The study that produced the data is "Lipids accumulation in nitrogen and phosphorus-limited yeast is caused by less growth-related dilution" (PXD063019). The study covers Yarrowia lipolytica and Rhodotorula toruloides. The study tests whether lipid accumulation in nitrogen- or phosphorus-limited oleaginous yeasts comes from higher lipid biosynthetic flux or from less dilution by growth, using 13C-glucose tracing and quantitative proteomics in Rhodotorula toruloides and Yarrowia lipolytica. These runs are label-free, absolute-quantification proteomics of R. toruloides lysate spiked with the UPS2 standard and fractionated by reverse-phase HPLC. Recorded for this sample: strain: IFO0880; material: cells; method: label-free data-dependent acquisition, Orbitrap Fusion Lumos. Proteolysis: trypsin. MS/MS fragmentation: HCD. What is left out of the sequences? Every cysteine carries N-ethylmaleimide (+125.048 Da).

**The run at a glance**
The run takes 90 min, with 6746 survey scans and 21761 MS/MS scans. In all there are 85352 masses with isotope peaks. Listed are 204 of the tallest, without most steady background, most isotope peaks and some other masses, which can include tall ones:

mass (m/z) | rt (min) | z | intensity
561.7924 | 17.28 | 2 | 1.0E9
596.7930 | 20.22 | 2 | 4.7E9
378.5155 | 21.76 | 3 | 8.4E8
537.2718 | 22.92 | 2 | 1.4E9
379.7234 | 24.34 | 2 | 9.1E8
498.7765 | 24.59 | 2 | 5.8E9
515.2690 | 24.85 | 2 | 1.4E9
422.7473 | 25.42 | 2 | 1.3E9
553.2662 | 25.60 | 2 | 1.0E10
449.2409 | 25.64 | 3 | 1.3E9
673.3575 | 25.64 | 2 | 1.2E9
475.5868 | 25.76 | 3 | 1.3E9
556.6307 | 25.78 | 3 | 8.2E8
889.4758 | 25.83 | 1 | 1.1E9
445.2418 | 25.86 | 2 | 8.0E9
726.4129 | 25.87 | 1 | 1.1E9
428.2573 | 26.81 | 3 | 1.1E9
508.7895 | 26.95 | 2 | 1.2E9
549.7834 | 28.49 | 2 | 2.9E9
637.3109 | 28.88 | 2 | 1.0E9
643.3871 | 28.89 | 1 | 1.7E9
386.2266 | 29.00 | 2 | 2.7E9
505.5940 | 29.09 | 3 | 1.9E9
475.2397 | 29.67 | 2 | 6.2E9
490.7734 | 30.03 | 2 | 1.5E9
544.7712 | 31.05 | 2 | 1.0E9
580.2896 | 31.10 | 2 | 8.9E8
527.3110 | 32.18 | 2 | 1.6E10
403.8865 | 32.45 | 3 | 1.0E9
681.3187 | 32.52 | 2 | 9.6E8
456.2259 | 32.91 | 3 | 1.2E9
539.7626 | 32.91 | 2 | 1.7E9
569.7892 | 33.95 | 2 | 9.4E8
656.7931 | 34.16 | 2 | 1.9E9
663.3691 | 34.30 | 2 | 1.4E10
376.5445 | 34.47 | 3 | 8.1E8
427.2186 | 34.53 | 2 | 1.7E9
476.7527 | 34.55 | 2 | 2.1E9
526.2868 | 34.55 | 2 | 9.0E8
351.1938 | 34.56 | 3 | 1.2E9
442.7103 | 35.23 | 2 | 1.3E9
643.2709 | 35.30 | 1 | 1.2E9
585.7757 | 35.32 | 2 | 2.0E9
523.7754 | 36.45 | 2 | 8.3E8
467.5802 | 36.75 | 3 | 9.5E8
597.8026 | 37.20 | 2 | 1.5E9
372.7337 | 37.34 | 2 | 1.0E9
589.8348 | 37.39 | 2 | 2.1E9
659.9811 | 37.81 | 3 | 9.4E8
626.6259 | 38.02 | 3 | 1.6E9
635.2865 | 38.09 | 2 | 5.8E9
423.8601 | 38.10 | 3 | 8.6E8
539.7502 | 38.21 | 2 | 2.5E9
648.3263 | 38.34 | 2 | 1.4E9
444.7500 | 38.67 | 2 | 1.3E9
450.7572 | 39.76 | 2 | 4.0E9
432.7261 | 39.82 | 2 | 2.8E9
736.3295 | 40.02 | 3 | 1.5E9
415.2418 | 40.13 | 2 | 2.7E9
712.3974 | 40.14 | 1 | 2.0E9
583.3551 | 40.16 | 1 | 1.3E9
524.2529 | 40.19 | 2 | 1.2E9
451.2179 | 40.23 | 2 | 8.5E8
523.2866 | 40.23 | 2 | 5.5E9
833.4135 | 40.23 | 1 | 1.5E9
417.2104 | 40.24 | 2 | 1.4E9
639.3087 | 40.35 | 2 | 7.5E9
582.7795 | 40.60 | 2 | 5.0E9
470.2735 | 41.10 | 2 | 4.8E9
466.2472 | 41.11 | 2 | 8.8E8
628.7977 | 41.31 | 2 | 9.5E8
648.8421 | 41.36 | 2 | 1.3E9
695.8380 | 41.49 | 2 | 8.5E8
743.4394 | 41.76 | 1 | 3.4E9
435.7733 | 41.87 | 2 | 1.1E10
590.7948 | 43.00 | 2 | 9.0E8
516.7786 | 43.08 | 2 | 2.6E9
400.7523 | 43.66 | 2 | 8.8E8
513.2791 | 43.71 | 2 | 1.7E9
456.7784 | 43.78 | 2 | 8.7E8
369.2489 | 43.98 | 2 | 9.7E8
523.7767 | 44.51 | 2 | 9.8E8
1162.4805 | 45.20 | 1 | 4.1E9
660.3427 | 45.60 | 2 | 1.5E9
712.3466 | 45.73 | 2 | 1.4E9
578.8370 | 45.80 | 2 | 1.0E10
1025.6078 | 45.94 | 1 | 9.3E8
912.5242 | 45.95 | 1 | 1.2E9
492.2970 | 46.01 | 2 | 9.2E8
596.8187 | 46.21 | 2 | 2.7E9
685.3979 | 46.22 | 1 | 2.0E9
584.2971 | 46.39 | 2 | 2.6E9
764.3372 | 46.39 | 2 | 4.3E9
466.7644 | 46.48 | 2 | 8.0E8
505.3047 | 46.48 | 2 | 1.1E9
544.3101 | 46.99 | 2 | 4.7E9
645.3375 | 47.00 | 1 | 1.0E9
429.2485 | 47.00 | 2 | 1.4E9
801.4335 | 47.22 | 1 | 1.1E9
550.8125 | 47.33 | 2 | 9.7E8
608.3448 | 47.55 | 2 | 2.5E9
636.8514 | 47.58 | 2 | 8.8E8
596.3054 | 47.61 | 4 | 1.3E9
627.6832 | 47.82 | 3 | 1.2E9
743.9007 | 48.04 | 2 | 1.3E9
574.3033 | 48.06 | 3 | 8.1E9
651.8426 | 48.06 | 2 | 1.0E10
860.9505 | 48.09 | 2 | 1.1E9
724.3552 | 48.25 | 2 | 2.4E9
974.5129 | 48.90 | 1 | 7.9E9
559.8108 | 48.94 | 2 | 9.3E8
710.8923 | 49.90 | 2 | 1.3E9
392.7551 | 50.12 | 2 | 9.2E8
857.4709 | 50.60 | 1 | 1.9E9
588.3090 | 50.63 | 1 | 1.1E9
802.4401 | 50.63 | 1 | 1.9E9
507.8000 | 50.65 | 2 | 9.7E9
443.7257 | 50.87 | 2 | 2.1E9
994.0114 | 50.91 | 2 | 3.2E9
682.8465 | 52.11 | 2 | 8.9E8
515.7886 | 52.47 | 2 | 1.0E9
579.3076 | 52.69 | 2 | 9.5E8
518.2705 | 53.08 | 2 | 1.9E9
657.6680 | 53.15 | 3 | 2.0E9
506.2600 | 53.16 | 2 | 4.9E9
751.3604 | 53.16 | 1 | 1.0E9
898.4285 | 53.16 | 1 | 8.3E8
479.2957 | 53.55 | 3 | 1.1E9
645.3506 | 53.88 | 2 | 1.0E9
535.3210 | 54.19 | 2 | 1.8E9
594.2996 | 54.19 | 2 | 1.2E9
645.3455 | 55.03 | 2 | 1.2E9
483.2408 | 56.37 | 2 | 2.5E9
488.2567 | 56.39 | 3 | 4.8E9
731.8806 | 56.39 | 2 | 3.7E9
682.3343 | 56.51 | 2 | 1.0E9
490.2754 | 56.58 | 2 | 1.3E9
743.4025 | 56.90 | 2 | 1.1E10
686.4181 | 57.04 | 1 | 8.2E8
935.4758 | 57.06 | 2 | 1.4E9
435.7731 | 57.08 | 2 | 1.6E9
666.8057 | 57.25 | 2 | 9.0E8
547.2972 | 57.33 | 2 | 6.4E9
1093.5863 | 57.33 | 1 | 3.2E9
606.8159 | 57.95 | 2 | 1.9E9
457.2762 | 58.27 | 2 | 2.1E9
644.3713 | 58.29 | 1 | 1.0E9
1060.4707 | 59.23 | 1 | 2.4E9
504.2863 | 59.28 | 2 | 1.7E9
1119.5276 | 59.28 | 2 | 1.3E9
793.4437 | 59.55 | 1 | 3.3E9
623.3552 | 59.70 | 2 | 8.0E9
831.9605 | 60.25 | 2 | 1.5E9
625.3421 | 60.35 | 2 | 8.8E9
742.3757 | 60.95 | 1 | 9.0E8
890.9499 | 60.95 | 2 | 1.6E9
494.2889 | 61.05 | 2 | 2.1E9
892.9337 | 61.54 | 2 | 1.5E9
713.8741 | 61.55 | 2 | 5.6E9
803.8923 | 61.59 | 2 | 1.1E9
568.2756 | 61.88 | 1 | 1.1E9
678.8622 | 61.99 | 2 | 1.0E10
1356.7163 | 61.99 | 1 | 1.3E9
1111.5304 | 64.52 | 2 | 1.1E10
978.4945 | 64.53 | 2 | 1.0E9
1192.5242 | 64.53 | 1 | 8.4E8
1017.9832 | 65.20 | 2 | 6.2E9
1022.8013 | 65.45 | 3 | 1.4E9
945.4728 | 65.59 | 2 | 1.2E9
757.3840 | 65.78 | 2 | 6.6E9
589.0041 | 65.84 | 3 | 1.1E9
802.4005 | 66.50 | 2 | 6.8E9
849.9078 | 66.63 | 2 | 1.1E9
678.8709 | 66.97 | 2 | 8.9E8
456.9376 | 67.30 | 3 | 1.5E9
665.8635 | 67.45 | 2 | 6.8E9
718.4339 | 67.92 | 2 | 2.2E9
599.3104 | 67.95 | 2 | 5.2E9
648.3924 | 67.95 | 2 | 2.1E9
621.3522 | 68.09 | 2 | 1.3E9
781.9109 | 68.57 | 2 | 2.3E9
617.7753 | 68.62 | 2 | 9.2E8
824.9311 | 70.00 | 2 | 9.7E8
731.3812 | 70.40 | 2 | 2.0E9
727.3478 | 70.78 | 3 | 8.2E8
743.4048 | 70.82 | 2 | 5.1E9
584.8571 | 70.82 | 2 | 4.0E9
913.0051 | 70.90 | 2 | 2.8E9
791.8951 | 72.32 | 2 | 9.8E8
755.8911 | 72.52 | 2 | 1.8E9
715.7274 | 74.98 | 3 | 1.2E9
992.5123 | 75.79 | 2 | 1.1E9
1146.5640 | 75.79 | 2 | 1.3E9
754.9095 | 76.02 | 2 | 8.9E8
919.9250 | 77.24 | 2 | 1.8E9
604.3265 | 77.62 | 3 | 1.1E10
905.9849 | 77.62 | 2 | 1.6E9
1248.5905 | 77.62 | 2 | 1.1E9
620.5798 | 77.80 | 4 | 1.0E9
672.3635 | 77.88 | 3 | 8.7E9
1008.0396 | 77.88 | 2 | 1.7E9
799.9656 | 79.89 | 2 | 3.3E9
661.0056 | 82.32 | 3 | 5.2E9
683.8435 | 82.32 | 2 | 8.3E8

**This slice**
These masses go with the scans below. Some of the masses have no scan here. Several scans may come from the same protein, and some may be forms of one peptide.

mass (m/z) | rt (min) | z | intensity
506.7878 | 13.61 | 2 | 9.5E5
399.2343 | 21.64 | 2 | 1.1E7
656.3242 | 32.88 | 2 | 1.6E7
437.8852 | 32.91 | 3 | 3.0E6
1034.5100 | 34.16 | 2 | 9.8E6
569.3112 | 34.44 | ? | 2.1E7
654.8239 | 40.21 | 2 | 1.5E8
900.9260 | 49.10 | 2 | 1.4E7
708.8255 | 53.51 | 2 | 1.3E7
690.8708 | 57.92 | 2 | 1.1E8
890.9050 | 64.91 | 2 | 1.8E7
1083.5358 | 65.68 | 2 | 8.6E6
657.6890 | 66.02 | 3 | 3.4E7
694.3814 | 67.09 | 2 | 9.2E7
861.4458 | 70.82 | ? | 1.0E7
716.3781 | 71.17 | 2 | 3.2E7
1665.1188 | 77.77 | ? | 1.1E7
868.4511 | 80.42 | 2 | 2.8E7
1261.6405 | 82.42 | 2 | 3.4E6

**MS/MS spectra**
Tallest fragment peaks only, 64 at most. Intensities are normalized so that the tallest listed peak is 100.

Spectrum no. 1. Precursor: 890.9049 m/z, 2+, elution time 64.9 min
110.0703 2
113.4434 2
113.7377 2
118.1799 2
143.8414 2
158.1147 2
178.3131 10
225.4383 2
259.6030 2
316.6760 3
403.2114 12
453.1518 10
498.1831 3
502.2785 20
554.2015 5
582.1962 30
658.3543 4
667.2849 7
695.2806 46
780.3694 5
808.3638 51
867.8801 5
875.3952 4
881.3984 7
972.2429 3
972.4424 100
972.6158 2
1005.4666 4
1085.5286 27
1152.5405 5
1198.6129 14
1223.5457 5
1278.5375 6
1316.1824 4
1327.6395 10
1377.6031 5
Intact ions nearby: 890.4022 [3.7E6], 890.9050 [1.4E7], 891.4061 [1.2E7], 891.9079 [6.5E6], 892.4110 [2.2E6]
Top candidate: CSHELLPEEDVPMR selected as M+1
Match confidence: 0.99
Lower-ranked matches: none found
Fragment matches:
- immonium H, 110.07
- y3, 403.21
- b3, 453.15
- y4, 502.28
- a4, 554.20
- b4, 582.20
- a5, 667.28
- b5, 695.28
- a6, 780.37
- b6, 808.36
- y7, 875.40
- precursor-H2O++, 881.40
- y8, 972.44
- y9, 1085.53
- y10, 1198.61
- b10, 1278.54
- b11, 1377.60

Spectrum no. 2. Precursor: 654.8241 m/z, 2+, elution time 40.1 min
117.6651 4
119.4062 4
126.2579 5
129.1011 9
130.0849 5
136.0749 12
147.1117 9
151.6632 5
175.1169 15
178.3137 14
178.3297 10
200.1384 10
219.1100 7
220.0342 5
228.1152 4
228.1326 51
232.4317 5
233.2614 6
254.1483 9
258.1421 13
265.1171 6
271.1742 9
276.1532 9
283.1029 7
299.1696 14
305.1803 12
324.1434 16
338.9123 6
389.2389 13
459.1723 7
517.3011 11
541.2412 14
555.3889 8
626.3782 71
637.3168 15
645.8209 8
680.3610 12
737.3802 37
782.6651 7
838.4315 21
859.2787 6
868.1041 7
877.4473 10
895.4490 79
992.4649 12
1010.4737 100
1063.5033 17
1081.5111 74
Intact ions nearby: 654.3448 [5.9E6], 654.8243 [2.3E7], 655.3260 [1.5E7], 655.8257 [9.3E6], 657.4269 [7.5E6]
Top candidate: GGIADGTGYQLEK
Match confidence: 0.99
Lower-ranked matches: none found
Fragment matches:
- y1-H2O, 129.10
- y1-NH3, 130.08
- immonium Y, 136.07
- y1, 147.11
- a3, 200.14
- b3, 228.13
- y2-H2O, 258.14
- a4, 271.17
- y2, 276.15
- b4, 299.17
- y3, 389.24
- y4, 517.30
- precursor-H2O++, 645.82
- y5, 680.36
- y6, 737.38
- y7, 838.43
- y8-H2O, 877.45
- y8, 895.45
- y9-H2O, 992.46
- y9, 1010.47
- y10-H2O, 1063.50
- y10, 1081.51

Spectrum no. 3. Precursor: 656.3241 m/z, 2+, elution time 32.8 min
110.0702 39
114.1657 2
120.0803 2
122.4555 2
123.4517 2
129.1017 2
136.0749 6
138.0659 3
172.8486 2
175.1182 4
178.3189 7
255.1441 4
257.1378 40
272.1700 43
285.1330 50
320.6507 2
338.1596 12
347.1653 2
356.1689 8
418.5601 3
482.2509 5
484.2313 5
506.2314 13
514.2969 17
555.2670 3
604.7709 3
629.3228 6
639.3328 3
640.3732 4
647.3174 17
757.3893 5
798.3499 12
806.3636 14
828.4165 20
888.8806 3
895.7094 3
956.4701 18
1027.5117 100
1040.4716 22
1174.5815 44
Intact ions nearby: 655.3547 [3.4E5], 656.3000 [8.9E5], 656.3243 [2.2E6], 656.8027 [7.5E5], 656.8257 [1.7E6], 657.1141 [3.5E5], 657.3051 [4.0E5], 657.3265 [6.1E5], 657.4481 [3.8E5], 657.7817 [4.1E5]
Top candidate: HFAQAQDLEPR
Match confidence: 0.99
Lower-ranked matches: none found
Fragment matches:
- immonium H, 110.07
- immonium F, 120.08
- y1, 175.12
- y2-NH3, 255.14
- a2, 257.14
- y2, 272.17
- b2, 285.13
- b3-H2O, 338.16
- b3, 356.17
- b4, 484.23
- y4, 514.30
- b5, 555.27
- y5, 629.32
- precursor-H2O++, 647.32
- b7, 798.35
- y7, 828.42
- y8, 956.47
- y9, 1027.51
- b9, 1040.47
- y10, 1174.58

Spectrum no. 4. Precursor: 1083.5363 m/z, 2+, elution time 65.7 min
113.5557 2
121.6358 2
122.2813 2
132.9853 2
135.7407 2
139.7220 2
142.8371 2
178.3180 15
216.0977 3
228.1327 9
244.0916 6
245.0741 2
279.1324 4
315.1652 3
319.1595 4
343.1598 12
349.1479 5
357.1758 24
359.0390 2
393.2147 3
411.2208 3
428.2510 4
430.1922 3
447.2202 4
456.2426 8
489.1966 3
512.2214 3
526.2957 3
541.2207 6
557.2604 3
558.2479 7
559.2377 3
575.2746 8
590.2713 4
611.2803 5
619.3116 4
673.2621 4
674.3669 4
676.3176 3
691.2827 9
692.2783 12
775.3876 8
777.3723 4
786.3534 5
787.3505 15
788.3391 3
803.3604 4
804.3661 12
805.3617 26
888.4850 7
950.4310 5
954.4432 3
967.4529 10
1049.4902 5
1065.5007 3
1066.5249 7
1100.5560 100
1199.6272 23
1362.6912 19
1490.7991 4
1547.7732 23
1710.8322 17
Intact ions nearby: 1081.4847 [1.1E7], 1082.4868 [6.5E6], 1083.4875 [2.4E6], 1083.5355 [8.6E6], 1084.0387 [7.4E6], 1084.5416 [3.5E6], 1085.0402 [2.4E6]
Top candidate: INEVYGQYVPDLTVQQGDK
Match confidence: 0.99
Lower-ranked matches: none found
Fragment matches:
- int NE-CO, 216.10
- b2, 228.13
- int NE, 244.09
- y3, 319.16
- int NEV, 343.16
- int YGQ, 349.15
- b3, 357.18
- a4, 428.25
- y4-NH3, 430.19
- y4, 447.22
- b4, 456.24
- y5-H2O, 557.26
- y5-NH3, 558.25
- y5, 575.27
- b5, 619.31
- b6, 676.32
- y7, 775.39
- b7-NH3, 787.35
- y8, 888.49
- b8-NH3, 950.43
- b8, 967.45
- b9-NH3, 1049.49
- b9, 1066.52
- y10, 1100.56
- y11, 1199.63
- y12, 1362.69
- y14, 1547.77
- y15, 1710.83

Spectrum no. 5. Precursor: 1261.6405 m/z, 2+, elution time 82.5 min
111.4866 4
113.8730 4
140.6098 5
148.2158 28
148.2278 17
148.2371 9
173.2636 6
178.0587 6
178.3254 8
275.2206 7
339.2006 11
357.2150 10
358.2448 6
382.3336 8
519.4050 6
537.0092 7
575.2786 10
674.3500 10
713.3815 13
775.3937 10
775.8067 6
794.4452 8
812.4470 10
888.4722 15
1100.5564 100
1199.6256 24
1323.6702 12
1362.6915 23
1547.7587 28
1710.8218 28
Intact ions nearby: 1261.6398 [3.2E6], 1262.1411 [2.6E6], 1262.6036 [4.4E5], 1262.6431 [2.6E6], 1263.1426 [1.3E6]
Against scan 4, the neutral mass is about 356.21 Da heavier. Recurring here: scan 4's y5, y7, y8, y10, y11, y12, y14 and y15. Moved by the same mass: scan 4's b3 to 713.38 (b7 here), b4 to 812.45 (b8 here), b8 to 1323.67 (b12 here).
Top candidate: AATLINEVYGQYVPDLTVQQGDK
Match confidence: 0.99
Lower-ranked matches: none found
Fragment matches:
- b4-H2O, 339.20
- b4, 357.22
- y5, 575.28
- y6, 674.35
- b7, 713.38
- y7, 775.39
- b8-H2O, 794.45
- b8, 812.45
- y8, 888.47
- y10, 1100.56
- y11, 1199.63
- b12, 1323.67
- y12, 1362.69
- y14, 1547.76
- y15, 1710.82

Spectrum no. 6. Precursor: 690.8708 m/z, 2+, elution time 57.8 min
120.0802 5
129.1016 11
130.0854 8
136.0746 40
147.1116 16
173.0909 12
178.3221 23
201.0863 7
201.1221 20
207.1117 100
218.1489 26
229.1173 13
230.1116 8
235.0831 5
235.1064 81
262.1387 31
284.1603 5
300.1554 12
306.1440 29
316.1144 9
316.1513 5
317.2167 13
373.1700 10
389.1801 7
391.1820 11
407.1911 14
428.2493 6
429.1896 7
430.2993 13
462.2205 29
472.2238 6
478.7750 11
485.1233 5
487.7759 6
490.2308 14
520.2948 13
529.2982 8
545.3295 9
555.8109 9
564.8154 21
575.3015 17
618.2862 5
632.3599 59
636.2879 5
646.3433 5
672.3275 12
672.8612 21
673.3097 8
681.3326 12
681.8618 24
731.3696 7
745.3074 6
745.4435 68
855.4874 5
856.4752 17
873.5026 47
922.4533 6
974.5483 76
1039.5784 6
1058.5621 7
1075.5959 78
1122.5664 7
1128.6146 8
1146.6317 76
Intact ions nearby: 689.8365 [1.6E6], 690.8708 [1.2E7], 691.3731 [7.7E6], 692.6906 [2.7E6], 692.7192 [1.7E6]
Top candidate: AYATTQLSDLVAK
Match confidence: 0.99
Lower-ranked matches: none found
Fragment matches:
- y1-H2O, 129.10
- y1-NH3, 130.09
- immonium Y, 136.07
- y1, 147.11
- int AT, 173.09
- y2-NH3, 201.12
- a2, 207.11
- y2, 218.15
- int DL, 229.12
- int TQ, 230.11
- b2, 235.11
- b3, 306.14
- int LSD, 316.15
- y3, 317.22
- b4-H2O, 389.18
- b4, 407.19
- y8-H2O++, 428.25
- y4, 430.30
- y9-H2O++, 478.78
- y9++, 487.78
- b5-H2O, 490.23
- y10-H2O++, 529.30
- y5, 545.33
- y11-H2O++, 564.82
- b6-H2O, 618.29
- y6, 632.36
- y12-H2O++, 646.34
- precursor-H2O++, 681.86
- b7-H2O, 731.37
- y7, 745.44
- y8-H2O, 855.49
- y8-NH3, 856.48
- y8, 873.50
- y9, 974.55
- y10-NH3, 1058.56
- y10, 1075.60
- y11-H2O, 1128.61
- y11, 1146.63

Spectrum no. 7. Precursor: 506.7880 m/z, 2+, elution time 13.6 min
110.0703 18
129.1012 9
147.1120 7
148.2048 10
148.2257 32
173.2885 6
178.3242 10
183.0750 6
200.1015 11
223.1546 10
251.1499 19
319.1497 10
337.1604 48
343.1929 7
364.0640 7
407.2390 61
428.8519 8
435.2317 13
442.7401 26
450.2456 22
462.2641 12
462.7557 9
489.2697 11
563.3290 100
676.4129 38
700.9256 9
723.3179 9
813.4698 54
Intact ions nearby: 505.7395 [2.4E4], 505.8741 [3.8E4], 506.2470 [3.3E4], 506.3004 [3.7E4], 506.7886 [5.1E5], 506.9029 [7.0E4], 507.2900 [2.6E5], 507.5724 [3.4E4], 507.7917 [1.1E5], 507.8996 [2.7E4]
Top candidate: AQHLPYRK
Match confidence: 0.85
Lower-ranked matches: none found
Fragment matches:
- immonium H, 110.07
- y1-H2O, 129.10
- y1, 147.11
- b2-NH3, 183.08
- b2, 200.10
- int HL-CO, 223.15
- int HL, 251.15
- b3-H2O, 319.15
- b3, 337.16
- y6++, 407.24
- b4, 450.25
- y7-NH3++, 462.76
- y4, 563.33
- y5, 676.41
- y6, 813.47

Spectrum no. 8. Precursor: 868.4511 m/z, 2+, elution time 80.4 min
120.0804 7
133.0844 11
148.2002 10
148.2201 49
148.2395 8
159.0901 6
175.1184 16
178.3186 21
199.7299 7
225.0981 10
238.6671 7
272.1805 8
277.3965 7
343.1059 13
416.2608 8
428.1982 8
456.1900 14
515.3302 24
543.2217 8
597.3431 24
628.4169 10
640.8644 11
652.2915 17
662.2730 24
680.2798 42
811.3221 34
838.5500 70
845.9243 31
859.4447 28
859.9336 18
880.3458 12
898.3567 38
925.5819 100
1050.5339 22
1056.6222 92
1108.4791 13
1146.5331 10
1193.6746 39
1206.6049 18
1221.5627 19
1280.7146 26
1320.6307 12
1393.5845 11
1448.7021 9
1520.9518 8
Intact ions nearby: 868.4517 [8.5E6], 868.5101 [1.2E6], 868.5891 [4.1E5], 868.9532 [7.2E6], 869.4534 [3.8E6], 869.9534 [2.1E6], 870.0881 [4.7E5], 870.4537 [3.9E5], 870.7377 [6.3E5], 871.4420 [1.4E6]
Top candidate: CNISHMSPLIVQIR
Match confidence: 0.99
Lower-ranked matches: none found
Fragment matches:
- y1, 175.12
- int SH, 225.10
- b2, 343.11
- y3, 416.26
- a3, 428.20
- b3, 456.19
- y4, 515.33
- b4, 543.22
- y10++, 597.34
- y5, 628.42
- y11++, 640.86
- b5-H2O, 662.27
- b5, 680.28
- b6, 811.32
- y7, 838.55
- precursor-H2O++, 859.44
- precursor-NH3++, 859.93
- b7-H2O, 880.35
- b7, 898.36
- y8, 925.58
- y9, 1056.62
- b9, 1108.48
- y10, 1193.67
- b10, 1221.56
- y11, 1280.71
- b11, 1320.63
- b12, 1448.70

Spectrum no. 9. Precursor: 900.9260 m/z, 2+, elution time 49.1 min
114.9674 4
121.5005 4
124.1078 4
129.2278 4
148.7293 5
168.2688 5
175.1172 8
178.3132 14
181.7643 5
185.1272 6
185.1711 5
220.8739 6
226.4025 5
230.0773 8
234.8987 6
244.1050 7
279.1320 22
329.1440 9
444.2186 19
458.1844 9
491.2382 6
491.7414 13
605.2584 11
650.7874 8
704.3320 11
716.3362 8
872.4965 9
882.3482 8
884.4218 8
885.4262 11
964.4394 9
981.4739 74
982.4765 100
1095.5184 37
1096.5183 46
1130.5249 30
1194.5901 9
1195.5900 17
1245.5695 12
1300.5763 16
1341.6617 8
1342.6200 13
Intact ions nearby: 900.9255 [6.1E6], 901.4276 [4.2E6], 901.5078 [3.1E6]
Top candidate: DGGVEFVNPPAGSQPGDR selected as M+2
Match confidence: 0.99
Lower-ranked matches: none found
Fragment matches:
- y1, 175.12
- b3, 230.08
- b4, 329.14
- y4, 444.22
- b5, 458.18
- y10++, 491.24
- y10++ isotope, 491.74
- b6, 605.26
- b7, 704.33
- y7, 716.34
- y9, 884.42
- y9 isotope, 885.43
- y10-NH3, 964.44
- y10, 981.47
- y10 isotope, 982.48
- y11, 1095.52
- y11 isotope, 1096.52
- y12, 1194.59
- y12 isotope, 1195.59
- y13, 1341.66

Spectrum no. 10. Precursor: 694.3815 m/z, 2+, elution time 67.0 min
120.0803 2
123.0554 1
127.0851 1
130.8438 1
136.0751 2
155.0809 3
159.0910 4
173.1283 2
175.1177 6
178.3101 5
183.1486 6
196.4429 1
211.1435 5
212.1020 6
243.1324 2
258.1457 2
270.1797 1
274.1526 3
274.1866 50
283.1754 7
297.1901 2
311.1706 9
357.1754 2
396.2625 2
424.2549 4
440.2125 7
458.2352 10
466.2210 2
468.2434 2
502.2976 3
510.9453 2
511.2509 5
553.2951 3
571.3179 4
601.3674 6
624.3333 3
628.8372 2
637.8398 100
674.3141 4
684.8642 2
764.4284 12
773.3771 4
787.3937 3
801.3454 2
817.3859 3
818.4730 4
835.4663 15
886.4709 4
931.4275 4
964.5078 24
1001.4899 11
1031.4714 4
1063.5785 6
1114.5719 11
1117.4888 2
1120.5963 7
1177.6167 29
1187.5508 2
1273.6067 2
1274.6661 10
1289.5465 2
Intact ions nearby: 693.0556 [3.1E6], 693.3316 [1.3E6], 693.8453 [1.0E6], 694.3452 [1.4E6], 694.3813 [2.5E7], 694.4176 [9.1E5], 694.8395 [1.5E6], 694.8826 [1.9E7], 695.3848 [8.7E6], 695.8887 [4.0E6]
Top candidate: IPGGVEAYVIDVR
Match confidence: 0.99
Lower-ranked matches: none found
Fragment matches:
- int PG-CO, 127.09
- immonium Y, 136.08
- int PG, 155.08
- y1, 175.12
- a2, 183.15
- b2, 211.14
- int PGG, 212.10
- y2, 274.19
- int PGGV, 311.17
- int GVEA, 357.18
- a5, 396.26
- b5, 424.25
- int PGGVE, 440.21
- y4, 502.30
- int PGGVEA, 511.25
- b6, 553.30
- y5, 601.37
- b7, 624.33
- y12-H2O++, 628.84
- y12++, 637.84
- y6, 764.43
- b8, 787.39
- y7, 835.47
- b9, 886.47
- y8, 964.51
- y9, 1063.58
- b11, 1114.57
- y10, 1120.60
- y11, 1177.62
- y12, 1274.67

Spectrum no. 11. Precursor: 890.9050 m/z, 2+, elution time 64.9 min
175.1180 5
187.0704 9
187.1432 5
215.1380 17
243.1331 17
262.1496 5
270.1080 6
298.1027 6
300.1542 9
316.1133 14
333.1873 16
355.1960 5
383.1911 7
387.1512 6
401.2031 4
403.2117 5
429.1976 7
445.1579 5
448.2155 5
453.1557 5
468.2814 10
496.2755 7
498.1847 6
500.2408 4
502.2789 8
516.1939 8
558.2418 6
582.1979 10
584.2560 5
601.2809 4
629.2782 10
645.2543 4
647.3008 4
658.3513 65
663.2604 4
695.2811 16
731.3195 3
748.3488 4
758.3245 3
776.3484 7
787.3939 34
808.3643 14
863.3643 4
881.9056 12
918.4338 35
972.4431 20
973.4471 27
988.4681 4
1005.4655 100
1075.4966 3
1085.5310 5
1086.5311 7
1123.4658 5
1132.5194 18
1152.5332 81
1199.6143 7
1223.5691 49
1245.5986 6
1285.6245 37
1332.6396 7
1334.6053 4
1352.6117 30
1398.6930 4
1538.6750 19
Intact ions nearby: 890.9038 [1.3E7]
Top candidate: CSHELLPEEDVPMR selected as M+1
Match confidence: 0.85
Lower-ranked matches: none found
Fragment matches:
- y1, 175.12
- y3, 403.21
- y7-H2O++, 429.20
- b3, 453.16
- y4, 502.28
- b4, 582.20
- b5, 695.28
- b6, 808.36
- y8, 972.44
- y8 isotope, 973.45
- y9, 1085.53
- y9 isotope, 1086.53

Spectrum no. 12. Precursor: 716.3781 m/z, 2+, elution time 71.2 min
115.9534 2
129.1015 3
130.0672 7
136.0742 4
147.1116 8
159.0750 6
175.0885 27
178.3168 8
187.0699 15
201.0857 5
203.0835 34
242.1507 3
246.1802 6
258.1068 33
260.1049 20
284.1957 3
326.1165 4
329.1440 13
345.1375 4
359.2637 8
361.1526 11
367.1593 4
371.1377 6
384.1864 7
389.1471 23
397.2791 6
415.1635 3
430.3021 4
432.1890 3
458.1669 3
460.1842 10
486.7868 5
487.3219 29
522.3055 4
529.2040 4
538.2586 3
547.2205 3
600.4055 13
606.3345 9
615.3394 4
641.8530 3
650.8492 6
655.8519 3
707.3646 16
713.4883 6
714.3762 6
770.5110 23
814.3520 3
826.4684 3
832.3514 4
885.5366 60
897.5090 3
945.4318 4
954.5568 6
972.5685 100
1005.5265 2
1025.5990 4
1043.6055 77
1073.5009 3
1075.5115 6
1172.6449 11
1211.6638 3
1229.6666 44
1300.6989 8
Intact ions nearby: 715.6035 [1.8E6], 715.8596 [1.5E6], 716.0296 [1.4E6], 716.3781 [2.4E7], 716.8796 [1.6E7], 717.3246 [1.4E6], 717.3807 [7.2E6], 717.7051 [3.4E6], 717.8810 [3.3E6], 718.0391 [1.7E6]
Top candidate: MAGEASN[+0.9840]GLIGALVK
Match confidence: 0.99
Lower-ranked matches: none found
Fragment matches:
- y1-H2O, 129.10
- y1, 147.11
- int AS, 159.08
- a2, 175.09
- int GE, 187.07
- int EA, 201.09
- b2, 203.08
- int IGA, 242.15
- y2, 246.18
- int AGE, 258.11
- b3, 260.10
- int GLI, 284.20
- int AGEA, 329.14
- int GEAS, 345.14
- y3, 359.26
- a4, 361.15
- b4-H2O, 371.14
- b4, 389.15
- y4, 430.30
- a5, 432.19
- b5, 460.18
- y10++, 486.79
- y5, 487.32
- y11++, 522.31
- b6-H2O, 529.20
- b6, 547.22
- y6, 600.41
- y13-H2O++, 606.33
- y13++, 615.34
- y14-H2O++, 641.85
- precursor-H2O++, 707.36
- y7, 713.49
- y8, 770.51
- b9, 832.35
- y9, 885.54
- b10, 945.43
- y10-H2O, 954.56
- y10, 972.57
- y11-H2O, 1025.60
- y11, 1043.61
- y12, 1172.64
- y13-H2O, 1211.66
- y13, 1229.67
- y14, 1300.70

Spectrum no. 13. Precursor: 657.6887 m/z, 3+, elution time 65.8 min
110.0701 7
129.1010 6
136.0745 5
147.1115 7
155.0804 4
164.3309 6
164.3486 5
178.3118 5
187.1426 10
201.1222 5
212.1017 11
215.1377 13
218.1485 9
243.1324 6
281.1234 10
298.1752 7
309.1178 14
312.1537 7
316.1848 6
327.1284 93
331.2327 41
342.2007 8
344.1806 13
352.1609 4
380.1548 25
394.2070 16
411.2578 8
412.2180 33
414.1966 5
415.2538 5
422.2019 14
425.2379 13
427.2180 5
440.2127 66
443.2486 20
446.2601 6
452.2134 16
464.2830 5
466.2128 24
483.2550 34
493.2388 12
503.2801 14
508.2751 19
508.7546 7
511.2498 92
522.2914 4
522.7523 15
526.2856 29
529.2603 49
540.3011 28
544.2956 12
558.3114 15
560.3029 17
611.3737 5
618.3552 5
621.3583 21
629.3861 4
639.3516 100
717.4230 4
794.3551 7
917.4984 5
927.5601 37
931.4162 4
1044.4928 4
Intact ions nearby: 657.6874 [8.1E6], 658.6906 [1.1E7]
Top candidate: HFDH[+15.9949]IQHLPLVSTALAR
Match confidence: 0.30
Lower-ranked matches: none found
Fragment matches:
- immonium H, 110.07
- y9++, 464.28
- b7++, 466.21
- b8++, 522.75
- y6, 618.36
- y7, 717.42
- b6, 794.36
- y16++, 917.50
- y9, 927.56
- b7, 931.42
- b8, 1044.49

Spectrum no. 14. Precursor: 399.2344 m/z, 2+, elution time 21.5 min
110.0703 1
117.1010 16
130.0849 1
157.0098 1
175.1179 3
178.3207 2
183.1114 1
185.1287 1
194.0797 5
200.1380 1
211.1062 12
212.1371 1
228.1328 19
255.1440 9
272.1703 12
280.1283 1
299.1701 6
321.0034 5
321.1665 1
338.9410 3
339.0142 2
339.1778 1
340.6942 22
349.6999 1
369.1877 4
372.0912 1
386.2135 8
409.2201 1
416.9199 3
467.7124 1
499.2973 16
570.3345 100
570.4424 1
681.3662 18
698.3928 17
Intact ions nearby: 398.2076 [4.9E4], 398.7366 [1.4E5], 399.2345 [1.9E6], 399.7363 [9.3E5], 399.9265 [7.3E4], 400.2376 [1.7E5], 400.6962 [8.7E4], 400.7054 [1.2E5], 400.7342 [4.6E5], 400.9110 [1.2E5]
Top candidate: VQALNPR
Match confidence: 0.99
Lower-ranked matches: none found
Fragment matches:
- y1, 175.12
- int AL, 185.13
- a2, 200.14
- b2-NH3, 211.11
- b2, 228.13
- y2-NH3, 255.14
- y2, 272.17
- b3, 299.17
- y6++, 349.70
- y3-NH3, 369.19
- y3, 386.21
- y4, 499.30
- y5, 570.33
- y6-NH3, 681.37
- y6, 698.39

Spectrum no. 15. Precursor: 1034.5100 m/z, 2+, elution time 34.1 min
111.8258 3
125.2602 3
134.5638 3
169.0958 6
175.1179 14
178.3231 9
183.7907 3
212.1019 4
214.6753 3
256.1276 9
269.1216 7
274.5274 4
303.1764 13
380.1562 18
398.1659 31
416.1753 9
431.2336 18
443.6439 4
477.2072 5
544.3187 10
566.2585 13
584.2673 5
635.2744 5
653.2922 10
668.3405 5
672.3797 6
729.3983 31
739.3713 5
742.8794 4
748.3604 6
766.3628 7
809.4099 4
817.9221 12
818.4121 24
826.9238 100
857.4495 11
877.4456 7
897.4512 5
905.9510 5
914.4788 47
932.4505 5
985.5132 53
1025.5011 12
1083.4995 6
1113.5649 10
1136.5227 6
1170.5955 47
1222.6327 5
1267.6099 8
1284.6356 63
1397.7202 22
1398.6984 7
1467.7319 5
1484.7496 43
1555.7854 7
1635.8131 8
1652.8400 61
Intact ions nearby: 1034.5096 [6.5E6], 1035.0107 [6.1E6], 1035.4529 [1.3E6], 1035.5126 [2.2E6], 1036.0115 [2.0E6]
Top candidate: EGAGTPASLNGQAGQGQLQQR
Match confidence: 0.99
Lower-ranked matches: none found
Fragment matches:
- int PA, 169.10
- y1, 175.12
- int GTP, 256.13
- y2, 303.18
- b5-H2O, 398.17
- b5, 416.18
- y3, 431.23
- y4, 544.32
- b7-H2O, 566.26
- b7, 584.27
- b8-H2O, 653.29
- y5, 672.38
- y6, 729.40
- y14++, 742.88
- b9-H2O, 766.36
- y16-H2O++, 817.92
- y16-NH3++, 818.41
- y16++, 826.92
- y7, 857.45
- y17++, 877.45
- y8-NH3, 897.45
- y18++, 905.95
- y8, 914.48
- y9, 985.51
- precursor-H2O++, 1025.50
- b12, 1083.50
- y10, 1113.56
- b13-H2O, 1136.52
- y11, 1170.60
- y12-NH3, 1267.61
- y12, 1284.64
- y13, 1397.72
- y14-NH3, 1467.73
- y14, 1484.75
- y15, 1555.79
- y16-NH3, 1635.81
- y16, 1652.84

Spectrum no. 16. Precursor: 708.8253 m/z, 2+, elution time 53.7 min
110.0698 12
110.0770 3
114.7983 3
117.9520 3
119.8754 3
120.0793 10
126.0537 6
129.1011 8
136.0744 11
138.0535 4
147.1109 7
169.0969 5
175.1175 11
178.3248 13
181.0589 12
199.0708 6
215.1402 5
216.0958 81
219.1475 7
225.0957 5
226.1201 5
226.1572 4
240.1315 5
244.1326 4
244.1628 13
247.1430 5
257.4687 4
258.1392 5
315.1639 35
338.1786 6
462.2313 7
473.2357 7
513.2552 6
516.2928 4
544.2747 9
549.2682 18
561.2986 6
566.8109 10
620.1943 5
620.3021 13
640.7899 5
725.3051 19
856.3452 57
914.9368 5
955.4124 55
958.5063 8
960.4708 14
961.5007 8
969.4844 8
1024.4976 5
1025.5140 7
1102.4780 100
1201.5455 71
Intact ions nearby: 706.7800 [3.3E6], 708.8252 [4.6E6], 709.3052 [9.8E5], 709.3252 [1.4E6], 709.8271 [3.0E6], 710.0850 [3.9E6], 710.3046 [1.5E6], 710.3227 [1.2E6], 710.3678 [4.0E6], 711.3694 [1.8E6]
Top candidate: SQVFVMEEEYR
Match confidence: 0.99
Lower-ranked matches: none found
Fragment matches:
- immonium F, 120.08
- immonium Y, 136.07
- y1, 175.12
- b2-NH3, 199.07
- b2, 216.10
- int VF-CO, 219.15
- int VF, 247.14
- b3, 315.16
- y2, 338.18
- b4, 462.23
- b5-NH3, 544.27
- b5, 561.30
- y5, 725.31
- y6, 856.35
- y7, 955.41
- y8, 1102.48
- y9, 1201.55

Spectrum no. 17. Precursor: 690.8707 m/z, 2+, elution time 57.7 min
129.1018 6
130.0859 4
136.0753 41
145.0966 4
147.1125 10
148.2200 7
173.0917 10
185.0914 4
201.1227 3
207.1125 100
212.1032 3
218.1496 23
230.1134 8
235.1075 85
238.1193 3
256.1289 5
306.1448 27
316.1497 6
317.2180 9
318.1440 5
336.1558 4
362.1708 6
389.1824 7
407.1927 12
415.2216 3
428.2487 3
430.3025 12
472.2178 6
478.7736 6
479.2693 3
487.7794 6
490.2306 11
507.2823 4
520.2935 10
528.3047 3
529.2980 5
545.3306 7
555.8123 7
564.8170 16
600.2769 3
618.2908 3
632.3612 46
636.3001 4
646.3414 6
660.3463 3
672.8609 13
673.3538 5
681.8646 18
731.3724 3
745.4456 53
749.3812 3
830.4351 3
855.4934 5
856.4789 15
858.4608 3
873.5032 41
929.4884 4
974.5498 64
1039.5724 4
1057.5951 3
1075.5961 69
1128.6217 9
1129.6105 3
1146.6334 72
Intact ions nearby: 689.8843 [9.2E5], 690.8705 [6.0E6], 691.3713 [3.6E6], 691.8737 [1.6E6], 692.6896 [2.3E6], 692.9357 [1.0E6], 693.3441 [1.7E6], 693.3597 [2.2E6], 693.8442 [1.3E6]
The same precursor as scan 6 and at about the same time. Recurring here: that scan's y5, y6, y7, y8, y9, y9++, y10 and y11.
Top candidate: AYATTQLSDLVAK
Match confidence: 0.99
Lower-ranked matches: none found
Fragment matches:
- y1-H2O, 129.10
- y1-NH3, 130.09
- immonium Y, 136.08
- int AT-CO, 145.10
- y1, 147.11
- int AT, 173.09
- y2-NH3, 201.12
- a2, 207.11
- int TQ-H2O, 212.10
- y2, 218.15
- int TQ, 230.11
- b2, 235.11
- b3, 306.14
- int LSD, 316.15
- y3, 317.22
- int YAT-H2O, 318.14
- int YAT, 336.16
- b4-H2O, 389.18
- b4, 407.19
- int SDLV, 415.22
- y8-H2O++, 428.25
- y4, 430.30
- y9-H2O++, 478.77
- y9-NH3++, 479.27
- y9++, 487.78
- b5-H2O, 490.23
- y5-NH3, 528.30
- y10-H2O++, 529.30
- y5, 545.33
- y11-H2O++, 564.82
- b6-H2O, 618.29
- y6, 632.36
- b6, 636.30
- y12-H2O++, 646.34
- precursor-H2O++, 681.86
- b7-H2O, 731.37
- y7, 745.45
- b7, 749.38
- y8-H2O, 855.49
- y8-NH3, 856.48
- y8, 873.50
- y9, 974.55
- y10-H2O, 1057.60
- y10, 1075.60
- y11-H2O, 1128.62
- y11-NH3, 1129.61
- y11, 1146.63

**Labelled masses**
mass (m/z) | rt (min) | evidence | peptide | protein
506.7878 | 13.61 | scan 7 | AQHLPYRK | ChAPs family protein (A0A511KE86)
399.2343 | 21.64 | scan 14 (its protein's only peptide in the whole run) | VQALNPR | RHTO0S21e02630g1_1 (A0A061BPH6) (rests on one peptide)
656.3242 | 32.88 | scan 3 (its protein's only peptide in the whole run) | HFAQAQDLEPR | Putative 20S cyclosome subunit BimA/Nuc2/Cdc27 (A0A0K3CGU5) (rests on one peptide)
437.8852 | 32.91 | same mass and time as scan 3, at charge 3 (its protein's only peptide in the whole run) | HFAQAQDLEPR | Putative 20S cyclosome subunit BimA/Nuc2/Cdc27 (A0A0K3CGU5) (rests on one peptide)
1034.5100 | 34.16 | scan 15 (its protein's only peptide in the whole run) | EGAGTPASLNGQAGQGQLQQR | BY PROTMAP: gi|647401139|emb|CDR47172.1| RHTO0S14e00188g1_1 [Rhodosporidium toruloides] (A0A0K3CE67) (rests on one peptide)
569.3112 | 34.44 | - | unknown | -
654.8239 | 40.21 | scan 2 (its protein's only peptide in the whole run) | GGIADGTGYQLEK | RHTO0S14e05116g1_1 (A0A061BDW3) (rests on one peptide)
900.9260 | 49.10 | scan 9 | DGGVEFVNPPAGSQPGDR selected as M+2 | tRNA binding protein (A0A511KAC0)
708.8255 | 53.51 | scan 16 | SQVFVMEEEYR | ChAPs family protein (A0A511KE86)
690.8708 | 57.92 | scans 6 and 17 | AYATTQLSDLVAK | COP9 signalosome complex subunit 5 (A0A0K3CIH9)
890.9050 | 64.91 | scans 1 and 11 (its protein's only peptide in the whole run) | CSHELLPEEDVPMR selected as M+1 | RHTO0S14e05116g1_1 (A0A061BDW3) (rests on one peptide)
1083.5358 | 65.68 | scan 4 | INEVYGQYVPDLTVQQGDK | tRNA binding protein (A0A511KAC0)
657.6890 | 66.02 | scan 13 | HFDH[+15.9949]IQHLPLVSTALAR (only a guess) | tRNA binding protein (A0A511KAC0), if the peptide is right
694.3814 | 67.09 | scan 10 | IPGGVEAYVIDVR | ChAPs family protein (A0A511KE86)
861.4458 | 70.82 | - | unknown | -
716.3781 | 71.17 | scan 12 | MAGEASN[+0.9840]GLIGALVK | COP9 signalosome complex subunit 5 (A0A0K3CIH9)
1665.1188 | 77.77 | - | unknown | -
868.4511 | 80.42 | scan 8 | CNISHMSPLIVQIR | COP9 signalosome complex subunit 5 (A0A0K3CIH9)
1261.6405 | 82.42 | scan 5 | AATLINEVYGQYVPDLTVQQGDK | tRNA binding protein (A0A511KAC0)

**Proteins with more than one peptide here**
- Scans 1, 2 and 11: 2 peptides of RHTO0S14e05116g1_1 (FGENESH: predicted gene_2.709, A0A061BDW3). These scans cover residues 196-209 and 304-316 of its 377 residues.
- Scans 4, 5 and 9: 3 peptides of tRNA binding protein (Rt10032_c03g1340, A0A511KAC0). These scans cover residues 16-38 and 352-369 of its 437 residues. Scan 13 may belong here too.
- Scans 6, 8, 12 and 17: 3 peptides of COP9 signalosome complex subunit 5 (FGENESH: predicted gene_10.162, A0A0K3CIH9). These scans cover residues 257-269, 281-294 and 344-358 of its 389 residues.
- Scans 7, 10 and 16: 3 peptides of ChAPs family protein (Rt10032_c04g1751, A0A511KE86). These scans cover residues 122-134, 422-432 and 628-635 of its 764 residues.